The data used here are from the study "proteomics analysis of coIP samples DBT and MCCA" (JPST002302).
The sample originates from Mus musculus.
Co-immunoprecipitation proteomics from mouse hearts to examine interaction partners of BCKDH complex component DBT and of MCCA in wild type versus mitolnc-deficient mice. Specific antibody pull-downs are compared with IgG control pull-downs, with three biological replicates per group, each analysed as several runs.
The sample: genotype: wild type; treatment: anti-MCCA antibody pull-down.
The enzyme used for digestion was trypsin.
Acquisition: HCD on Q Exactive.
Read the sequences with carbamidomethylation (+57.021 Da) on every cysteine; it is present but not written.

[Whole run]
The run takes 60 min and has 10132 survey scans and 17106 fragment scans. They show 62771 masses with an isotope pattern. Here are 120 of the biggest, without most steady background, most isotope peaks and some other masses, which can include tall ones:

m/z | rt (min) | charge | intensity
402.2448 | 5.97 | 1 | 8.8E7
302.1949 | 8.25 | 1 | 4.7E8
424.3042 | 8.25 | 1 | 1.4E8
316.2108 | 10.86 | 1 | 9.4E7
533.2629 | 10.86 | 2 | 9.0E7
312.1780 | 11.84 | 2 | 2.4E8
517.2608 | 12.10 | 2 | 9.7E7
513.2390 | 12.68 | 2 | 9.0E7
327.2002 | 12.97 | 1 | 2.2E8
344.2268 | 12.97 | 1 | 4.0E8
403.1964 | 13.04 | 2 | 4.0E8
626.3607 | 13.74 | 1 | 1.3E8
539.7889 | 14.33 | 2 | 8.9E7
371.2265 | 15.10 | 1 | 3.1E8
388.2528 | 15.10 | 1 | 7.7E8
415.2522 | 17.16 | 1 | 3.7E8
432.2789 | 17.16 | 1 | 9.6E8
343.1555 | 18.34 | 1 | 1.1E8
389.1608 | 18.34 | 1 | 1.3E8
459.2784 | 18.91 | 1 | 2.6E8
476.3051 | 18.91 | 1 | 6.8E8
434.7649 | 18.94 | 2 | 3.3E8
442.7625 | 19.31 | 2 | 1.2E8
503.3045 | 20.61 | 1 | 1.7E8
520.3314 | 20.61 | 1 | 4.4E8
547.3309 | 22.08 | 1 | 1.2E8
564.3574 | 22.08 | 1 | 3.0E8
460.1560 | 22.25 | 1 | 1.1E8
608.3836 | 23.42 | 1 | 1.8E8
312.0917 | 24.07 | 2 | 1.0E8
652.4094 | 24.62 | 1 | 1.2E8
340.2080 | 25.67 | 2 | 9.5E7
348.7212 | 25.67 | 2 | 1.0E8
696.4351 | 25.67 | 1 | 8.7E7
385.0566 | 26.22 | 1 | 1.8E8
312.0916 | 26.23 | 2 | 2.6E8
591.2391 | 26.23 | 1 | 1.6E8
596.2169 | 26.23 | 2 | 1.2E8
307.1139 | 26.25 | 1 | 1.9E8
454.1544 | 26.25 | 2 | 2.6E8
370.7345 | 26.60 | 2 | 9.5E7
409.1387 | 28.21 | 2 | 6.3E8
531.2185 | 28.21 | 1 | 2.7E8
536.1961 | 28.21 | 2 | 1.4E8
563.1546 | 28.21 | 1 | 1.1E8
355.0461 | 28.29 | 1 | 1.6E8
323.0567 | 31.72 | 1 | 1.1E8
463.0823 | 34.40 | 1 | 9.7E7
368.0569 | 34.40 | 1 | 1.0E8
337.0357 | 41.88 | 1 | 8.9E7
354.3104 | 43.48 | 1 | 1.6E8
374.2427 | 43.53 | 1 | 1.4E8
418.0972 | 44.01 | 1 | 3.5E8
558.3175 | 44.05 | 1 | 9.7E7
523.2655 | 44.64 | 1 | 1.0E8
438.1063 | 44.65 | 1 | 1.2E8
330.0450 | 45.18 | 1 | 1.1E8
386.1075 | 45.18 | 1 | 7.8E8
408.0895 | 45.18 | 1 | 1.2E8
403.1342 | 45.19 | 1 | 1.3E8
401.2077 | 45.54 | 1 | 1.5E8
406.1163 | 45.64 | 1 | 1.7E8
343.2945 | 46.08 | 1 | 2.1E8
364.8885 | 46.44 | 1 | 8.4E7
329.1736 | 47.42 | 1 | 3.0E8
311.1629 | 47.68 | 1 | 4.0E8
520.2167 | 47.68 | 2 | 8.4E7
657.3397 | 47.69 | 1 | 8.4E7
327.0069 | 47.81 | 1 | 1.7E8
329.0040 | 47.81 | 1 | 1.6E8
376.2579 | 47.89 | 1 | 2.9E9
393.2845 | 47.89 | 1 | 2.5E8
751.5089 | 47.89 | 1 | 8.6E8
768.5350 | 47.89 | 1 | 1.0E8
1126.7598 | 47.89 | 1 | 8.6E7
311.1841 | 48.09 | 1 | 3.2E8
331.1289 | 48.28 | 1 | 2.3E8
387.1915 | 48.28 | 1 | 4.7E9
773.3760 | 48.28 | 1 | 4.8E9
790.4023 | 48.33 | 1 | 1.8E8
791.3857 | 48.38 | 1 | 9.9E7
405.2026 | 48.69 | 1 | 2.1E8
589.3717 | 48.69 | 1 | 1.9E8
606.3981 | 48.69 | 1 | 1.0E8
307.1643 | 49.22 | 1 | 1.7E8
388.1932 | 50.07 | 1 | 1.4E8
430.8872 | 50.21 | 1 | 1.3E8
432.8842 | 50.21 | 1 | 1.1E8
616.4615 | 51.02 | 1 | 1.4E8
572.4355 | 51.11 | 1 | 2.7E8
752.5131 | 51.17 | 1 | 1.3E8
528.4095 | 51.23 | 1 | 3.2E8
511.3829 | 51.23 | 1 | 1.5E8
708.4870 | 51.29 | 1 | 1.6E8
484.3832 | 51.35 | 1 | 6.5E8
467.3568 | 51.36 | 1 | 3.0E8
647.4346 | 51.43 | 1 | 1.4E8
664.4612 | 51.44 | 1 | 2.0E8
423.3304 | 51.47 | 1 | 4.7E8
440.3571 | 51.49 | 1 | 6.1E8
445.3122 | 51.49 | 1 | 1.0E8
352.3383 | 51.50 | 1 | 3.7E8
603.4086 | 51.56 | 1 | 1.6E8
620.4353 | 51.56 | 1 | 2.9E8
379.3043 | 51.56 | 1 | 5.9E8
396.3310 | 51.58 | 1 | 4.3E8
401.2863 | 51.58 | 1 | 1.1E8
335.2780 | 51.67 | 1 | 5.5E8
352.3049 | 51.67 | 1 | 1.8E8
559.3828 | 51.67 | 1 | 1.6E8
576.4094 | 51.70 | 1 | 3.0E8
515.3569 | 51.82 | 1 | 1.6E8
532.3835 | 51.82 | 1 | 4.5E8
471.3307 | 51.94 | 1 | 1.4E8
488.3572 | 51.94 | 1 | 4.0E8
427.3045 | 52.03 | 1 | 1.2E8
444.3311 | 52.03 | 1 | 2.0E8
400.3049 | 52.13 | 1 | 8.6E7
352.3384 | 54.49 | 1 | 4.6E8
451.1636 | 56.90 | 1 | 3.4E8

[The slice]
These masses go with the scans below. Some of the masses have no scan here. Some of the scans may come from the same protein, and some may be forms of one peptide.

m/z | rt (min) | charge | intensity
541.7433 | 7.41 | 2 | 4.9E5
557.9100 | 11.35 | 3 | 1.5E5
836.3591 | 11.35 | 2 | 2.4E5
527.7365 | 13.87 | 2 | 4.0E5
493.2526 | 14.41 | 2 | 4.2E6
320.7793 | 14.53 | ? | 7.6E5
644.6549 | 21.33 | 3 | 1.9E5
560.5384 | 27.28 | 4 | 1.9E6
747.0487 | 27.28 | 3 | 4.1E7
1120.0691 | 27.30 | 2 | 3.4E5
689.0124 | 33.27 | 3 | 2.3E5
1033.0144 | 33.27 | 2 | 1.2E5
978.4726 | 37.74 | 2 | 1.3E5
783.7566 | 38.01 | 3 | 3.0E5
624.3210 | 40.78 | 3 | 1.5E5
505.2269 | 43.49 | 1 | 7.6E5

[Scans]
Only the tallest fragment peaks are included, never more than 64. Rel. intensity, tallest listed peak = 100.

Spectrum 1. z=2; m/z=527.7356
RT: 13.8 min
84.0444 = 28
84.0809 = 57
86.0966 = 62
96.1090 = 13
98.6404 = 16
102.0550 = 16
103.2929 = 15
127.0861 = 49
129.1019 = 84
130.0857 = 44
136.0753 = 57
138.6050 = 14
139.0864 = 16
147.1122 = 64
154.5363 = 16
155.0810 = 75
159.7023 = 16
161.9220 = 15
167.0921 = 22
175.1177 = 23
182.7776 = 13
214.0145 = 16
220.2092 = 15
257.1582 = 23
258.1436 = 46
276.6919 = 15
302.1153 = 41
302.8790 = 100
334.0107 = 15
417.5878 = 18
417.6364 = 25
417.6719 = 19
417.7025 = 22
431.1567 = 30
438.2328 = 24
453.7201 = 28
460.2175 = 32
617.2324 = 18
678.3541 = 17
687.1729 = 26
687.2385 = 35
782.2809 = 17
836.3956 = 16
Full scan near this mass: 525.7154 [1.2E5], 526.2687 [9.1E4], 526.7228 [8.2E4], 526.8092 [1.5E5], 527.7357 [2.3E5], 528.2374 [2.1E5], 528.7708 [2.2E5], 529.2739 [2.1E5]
Fragment ions:
y1	147.1122
y3	438.2328
b2	155.0810
b3	302.1153
b4	431.1567
b5	617.2324
y1-H2O	129.1019
y1-NH3	130.0857
y2-H2O	257.1582
y2-NH3	258.1436
y6-CH4SO	836.3956
a2	127.0861
E-H2O immonium	84.0444
K-NH3 immonium	84.0809
E immonium	102.0550
Y immonium	136.0753
Best hit: [+26.0157]-AGM[+15.9949]EWYQK (0.90)
Protein: Dermatopontin (Dpt, Q9QZZ6)

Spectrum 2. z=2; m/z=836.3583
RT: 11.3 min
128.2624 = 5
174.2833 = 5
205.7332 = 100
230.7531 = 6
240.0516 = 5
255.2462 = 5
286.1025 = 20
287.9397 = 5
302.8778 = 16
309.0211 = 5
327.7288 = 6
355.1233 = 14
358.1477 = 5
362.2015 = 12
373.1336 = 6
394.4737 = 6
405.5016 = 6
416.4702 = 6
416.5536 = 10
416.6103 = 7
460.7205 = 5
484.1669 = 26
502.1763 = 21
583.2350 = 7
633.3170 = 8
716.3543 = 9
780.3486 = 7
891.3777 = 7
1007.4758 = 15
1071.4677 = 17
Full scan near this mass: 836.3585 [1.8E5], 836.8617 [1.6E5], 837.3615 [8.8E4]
Fragment ions:
y3	362.2015
y6	633.3170
y7	780.3486
y9	1071.4677
b3	286.1025
b4	373.1336
b5	502.1763
y7-CH4SO	716.3543
y8-NH3	891.3777
y9-CH4SO	1007.4758
b4-H2O	355.1233
b5-H2O	484.1669
b6-H2O	583.2350
Best hit: [+26.0157]-SGDSEVYQM[+15.9949]GDVSQK (0.85)
Protein: Single-stranded DNA-binding protein, mitochondrial (Ssbp1, Q9CYR0)

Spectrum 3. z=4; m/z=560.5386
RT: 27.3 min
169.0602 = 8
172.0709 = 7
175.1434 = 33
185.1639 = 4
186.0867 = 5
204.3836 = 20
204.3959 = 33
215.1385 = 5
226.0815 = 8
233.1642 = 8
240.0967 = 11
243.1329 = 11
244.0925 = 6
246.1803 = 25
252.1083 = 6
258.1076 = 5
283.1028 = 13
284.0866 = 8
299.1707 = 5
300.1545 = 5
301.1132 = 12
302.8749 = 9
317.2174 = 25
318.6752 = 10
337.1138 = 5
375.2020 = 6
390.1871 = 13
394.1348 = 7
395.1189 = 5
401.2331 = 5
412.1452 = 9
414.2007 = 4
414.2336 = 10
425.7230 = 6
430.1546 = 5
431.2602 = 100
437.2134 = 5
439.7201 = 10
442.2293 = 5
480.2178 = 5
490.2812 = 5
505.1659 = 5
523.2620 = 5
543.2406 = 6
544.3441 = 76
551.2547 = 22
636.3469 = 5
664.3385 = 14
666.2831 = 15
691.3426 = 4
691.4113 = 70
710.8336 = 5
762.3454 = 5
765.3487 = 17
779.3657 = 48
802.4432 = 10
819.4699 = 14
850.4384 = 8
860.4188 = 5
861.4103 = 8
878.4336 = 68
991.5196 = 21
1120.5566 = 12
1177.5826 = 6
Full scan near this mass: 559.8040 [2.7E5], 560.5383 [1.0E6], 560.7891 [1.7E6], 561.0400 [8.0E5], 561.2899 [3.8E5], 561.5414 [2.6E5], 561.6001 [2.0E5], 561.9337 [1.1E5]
Fragment ions:
y3	317.2174
y7	819.4699
y9	991.5196
b7	779.3657
b7(2+)	390.1871
b8	878.4336
b8(2+)	439.7201
b13(2+)	710.8336
y7-NH3	802.4432
b7-NH3	762.3454
b8-H2O	860.4188
b8-NH3	861.4103
a8	850.4384
int(VM[+15.9949]K)	375.2020
Best hit: NKDGHINVQELGDVM[+15.9949]KQLGK (0.90)
Protein: Calm5 protein (Calm5, B9EI00)

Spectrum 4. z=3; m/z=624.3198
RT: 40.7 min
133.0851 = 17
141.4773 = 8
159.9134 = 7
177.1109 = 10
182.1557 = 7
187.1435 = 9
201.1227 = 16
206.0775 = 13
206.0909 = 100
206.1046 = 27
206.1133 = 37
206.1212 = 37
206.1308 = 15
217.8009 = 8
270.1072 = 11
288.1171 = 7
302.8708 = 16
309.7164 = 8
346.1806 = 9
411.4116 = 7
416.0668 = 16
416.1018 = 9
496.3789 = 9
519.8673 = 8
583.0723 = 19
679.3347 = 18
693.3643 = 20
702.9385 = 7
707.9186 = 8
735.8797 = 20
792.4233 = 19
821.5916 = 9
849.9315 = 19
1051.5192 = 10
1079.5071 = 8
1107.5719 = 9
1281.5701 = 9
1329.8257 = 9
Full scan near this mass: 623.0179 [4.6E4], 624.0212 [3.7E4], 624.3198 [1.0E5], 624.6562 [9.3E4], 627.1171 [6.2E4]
Fragment ions:
y3	346.1806
y6	693.3643
y7	792.4233
y10	1107.5719
y12(2+)	679.3347
y13(2+)	735.8797
y15(2+)	849.9315
b3	288.1171
b10	1079.5071
b3-H2O	270.1072
a10	1051.5192
Best hit: ATDLLLDDSLVSLFGNR, carrying a sodium ion in place of a proton (+21.982 Da) at an undetermined site (0.90)
Protein: Peroxiredoxin-5, mitochondrial (Prdx5, P99029)

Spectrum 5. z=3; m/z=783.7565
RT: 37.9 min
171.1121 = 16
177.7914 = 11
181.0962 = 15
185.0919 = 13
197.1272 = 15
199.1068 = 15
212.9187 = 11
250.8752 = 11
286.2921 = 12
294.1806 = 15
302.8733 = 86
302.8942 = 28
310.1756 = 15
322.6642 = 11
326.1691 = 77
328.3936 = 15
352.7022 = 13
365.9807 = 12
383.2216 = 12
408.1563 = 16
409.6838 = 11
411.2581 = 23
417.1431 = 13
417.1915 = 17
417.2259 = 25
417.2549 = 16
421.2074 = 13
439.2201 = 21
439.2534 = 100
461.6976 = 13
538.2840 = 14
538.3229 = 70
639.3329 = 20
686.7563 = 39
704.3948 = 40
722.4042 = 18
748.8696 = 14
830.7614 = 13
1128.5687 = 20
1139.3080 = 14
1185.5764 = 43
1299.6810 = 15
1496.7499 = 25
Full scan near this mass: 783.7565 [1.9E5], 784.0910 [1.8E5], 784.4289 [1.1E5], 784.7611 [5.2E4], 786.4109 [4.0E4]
Fragment ions:
y2	310.1756
y3	439.2201
y4	538.2840
y5	639.3329
y9	1128.5687
y10	1185.5764
y13	1496.7499
b2	197.1272
b3	326.1691
b4	439.2534
b5	538.3229
y3-H2O	421.2074
b7-H2O	722.4042
a4	411.2581
int(IG)	171.1121
int(PT-H2O)	181.0962
int(PT)	199.1068
Best hit: [+26.0157]-LGEIVTTIPTIGFNVETVEYK (0.90)
Protein: ADP-ribosylation factor 1 (Arf1, P84078) (or a close relative)

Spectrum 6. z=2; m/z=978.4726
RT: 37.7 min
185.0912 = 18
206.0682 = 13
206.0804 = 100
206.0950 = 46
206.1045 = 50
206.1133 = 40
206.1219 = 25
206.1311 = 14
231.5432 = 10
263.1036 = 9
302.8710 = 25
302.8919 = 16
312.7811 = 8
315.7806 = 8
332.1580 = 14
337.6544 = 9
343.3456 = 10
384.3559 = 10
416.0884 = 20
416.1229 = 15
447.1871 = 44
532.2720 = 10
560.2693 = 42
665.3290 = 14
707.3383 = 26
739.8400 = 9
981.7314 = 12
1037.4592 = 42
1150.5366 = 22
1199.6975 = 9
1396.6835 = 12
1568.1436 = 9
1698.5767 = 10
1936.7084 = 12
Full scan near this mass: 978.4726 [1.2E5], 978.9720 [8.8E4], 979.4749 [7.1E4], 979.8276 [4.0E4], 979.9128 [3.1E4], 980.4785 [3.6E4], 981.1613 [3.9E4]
Fragment ions:
y6	665.3290
y10	1037.4592
y11	1150.5366
y13	1396.6835
b2	185.0912
b3	332.1580
b4	447.1871
b5	560.2693
b6	707.3383
a5	532.2720
Best hit: [+42.0106]-AAFDIFVLGAEDGCISTK (0.40)
Protein: Troponin C, slow skeletal and cardiac muscles (Tnnc1, P19123), if the peptide is right

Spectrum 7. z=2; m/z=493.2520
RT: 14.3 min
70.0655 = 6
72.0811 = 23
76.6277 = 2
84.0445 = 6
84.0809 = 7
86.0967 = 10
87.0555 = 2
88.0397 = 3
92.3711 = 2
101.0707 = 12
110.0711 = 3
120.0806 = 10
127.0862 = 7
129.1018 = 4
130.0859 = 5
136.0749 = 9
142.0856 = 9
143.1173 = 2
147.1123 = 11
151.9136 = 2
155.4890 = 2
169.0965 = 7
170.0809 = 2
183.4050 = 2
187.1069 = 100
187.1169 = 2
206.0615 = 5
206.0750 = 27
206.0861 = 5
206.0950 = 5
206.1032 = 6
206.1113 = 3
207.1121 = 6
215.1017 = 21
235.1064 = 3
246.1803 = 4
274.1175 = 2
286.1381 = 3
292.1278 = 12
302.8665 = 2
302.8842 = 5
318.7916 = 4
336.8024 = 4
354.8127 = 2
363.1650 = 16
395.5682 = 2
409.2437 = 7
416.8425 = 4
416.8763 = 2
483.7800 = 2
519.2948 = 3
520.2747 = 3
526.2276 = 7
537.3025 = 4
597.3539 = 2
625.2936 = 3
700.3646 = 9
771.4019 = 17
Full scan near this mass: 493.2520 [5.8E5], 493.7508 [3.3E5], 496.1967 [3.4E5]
Fragment ions:
y1	147.1123
y2	246.1803
y3	409.2437
y4	537.3025
y5	700.3646
y6	771.4019
b2	215.1017
b3	286.1381
y1-H2O	129.1018
y1-NH3	130.0859
y4-H2O	519.2948
y4-NH3	520.2747
a1	88.0397
a2	187.1069
int(AY-CO)	207.1121
int(AY)	235.1064
int(YQ)	292.1278
int(AYQ)	363.1650
int(AYQY)	526.2276
V immonium	72.0811
Q-NH3 immonium	84.0445
K-NH3 immonium	84.0809
Q immonium	101.0707
Y immonium	136.0749
Best hit: DVAYQYVK (0.99)
Protein: Single-stranded DNA-binding protein, mitochondrial (Ssbp1, Q9CYR0)

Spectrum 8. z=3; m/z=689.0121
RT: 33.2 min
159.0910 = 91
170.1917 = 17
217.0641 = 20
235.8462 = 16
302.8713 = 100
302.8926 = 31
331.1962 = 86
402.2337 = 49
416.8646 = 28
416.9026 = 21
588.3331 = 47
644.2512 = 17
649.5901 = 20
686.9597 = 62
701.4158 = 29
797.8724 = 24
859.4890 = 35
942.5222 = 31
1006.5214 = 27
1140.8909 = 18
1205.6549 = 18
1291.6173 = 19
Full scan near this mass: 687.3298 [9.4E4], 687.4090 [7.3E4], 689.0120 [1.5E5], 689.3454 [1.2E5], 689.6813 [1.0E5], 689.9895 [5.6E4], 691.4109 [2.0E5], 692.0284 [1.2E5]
Fragment ions:
y3	331.1962
y4	402.2337
y6	588.3331
y7	701.4158
y9	859.4890
y10	1006.5214
y10-CH4SO	942.5222
W immonium	159.0910
Best hit: DSWNSGIISVM[+15.9949]SALSVAPSK (0.90)
Protein: MICOS complex subunit MIC13 (Micos13, Q8R404)

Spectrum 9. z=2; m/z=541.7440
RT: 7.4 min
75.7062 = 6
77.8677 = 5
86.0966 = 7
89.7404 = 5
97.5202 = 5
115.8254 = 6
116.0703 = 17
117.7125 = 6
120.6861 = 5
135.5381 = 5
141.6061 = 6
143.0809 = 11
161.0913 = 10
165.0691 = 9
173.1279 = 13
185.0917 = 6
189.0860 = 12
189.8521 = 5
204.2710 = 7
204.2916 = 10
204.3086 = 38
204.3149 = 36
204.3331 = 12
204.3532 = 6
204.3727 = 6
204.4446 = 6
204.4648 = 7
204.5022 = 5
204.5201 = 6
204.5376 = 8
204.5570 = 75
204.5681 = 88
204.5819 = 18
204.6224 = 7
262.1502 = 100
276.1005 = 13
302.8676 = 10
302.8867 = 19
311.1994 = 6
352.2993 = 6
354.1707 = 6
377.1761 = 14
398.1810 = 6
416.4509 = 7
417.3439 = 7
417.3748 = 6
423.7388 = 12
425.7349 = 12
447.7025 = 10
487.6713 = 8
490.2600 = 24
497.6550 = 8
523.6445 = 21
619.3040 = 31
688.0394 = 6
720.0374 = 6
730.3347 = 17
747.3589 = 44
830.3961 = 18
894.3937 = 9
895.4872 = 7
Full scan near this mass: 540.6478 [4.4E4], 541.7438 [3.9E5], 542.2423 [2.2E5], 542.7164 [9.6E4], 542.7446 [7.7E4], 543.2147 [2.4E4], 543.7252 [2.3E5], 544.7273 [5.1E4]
Fragment ions:
y2	262.1502
y3	377.1761
y4	490.2600
y5	619.3040
y6	747.3589
y7	894.3937
y7(2+)	447.7025
b2	189.0860
y6-NH3	730.3347
y7-CH4SO	830.3961
a2	161.0913
L/I immonium	86.0966
Best hit: STM[+15.9949]QELN[+0.9840]SR (0.99)
Protein: Keratin, type I cytoskeletal 9 (KRT9, P35527, Homo sapiens) (or a close relative), a common contaminant

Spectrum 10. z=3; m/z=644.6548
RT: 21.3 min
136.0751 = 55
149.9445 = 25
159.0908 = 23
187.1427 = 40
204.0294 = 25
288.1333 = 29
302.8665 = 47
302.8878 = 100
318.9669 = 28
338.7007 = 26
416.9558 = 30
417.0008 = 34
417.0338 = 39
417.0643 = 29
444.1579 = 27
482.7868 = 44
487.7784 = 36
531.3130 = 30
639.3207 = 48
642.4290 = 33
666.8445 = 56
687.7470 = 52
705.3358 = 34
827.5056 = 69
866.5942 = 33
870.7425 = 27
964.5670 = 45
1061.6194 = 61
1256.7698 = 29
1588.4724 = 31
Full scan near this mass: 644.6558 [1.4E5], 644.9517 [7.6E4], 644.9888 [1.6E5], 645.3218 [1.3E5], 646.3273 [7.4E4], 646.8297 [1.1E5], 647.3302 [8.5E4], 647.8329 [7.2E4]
Fragment ions:
y6	642.4290
y8	827.5056
y9	964.5670
y9(2+)	482.7868
y10	1061.6194
y10(2+)	531.3130
y12-NH3(2+)	666.8445
Y immonium	136.0751
Best hit: QGFSYQCPHGQVVVAVR (0.90)
Protein: Dermatopontin (Dpt, Q9QZZ6)

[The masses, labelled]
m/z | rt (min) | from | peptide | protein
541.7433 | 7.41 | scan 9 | STM[+15.9949]QELN[+0.9840]SR | KRT9 of Homo sapiens (or a close relative), a contaminant
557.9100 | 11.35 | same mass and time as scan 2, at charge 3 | [+26.0157]-SGDSEVYQM[+15.9949]GDVSQK | Ssbp1
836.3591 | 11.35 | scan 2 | [+26.0157]-SGDSEVYQM[+15.9949]GDVSQK | Ssbp1
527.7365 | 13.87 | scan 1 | [+26.0157]-AGM[+15.9949]EWYQK | Dpt
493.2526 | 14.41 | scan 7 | DVAYQYVK | Ssbp1
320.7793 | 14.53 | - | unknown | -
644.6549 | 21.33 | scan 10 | QGFSYQCPHGQVVVAVR | Dpt
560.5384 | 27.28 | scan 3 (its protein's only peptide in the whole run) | NKDGHINVQELGDVM[+15.9949]KQLGK | Calm5 (rests on one peptide)
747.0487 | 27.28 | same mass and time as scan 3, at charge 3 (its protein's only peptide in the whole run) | NKDGHINVQELGDVM[+15.9949]KQLGK | Calm5 (rests on one peptide)
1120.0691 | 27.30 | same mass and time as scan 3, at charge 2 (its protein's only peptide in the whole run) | NKDGHINVQELGDVM[+15.9949]KQLGK | Calm5 (rests on one peptide)
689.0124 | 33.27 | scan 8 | DSWNSGIISVM[+15.9949]SALSVAPSK | Micos13
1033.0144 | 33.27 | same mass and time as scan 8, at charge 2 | DSWNSGIISVM[+15.9949]SALSVAPSK | Micos13
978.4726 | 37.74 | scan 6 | [+42.0106]-AAFDIFVLGAEDGCISTK (only a guess) | Tnnc1, if the peptide is right
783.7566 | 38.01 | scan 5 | [+26.0157]-LGEIVTTIPTIGFNVETVEYK | Arf1 (or a close relative)
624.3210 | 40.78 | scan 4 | ATDLLLDDSLVSLFGNR plus a sodium ion in place of a proton (+21.982 Da), site not determined | Prdx5
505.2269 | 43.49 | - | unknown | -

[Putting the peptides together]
- Scans 1 and 10: 2 peptides of Dermatopontin (Dpt, Q9QZZ6). These scans cover residues 44-60 and 98-105 of its 201 residues.
- Scans 2 and 7: 2 peptides of Single-stranded DNA-binding protein, mitochondrial (Ssbp1, Q9CYR0). These scans cover residues 67-81 and 96-103 of its 152 residues.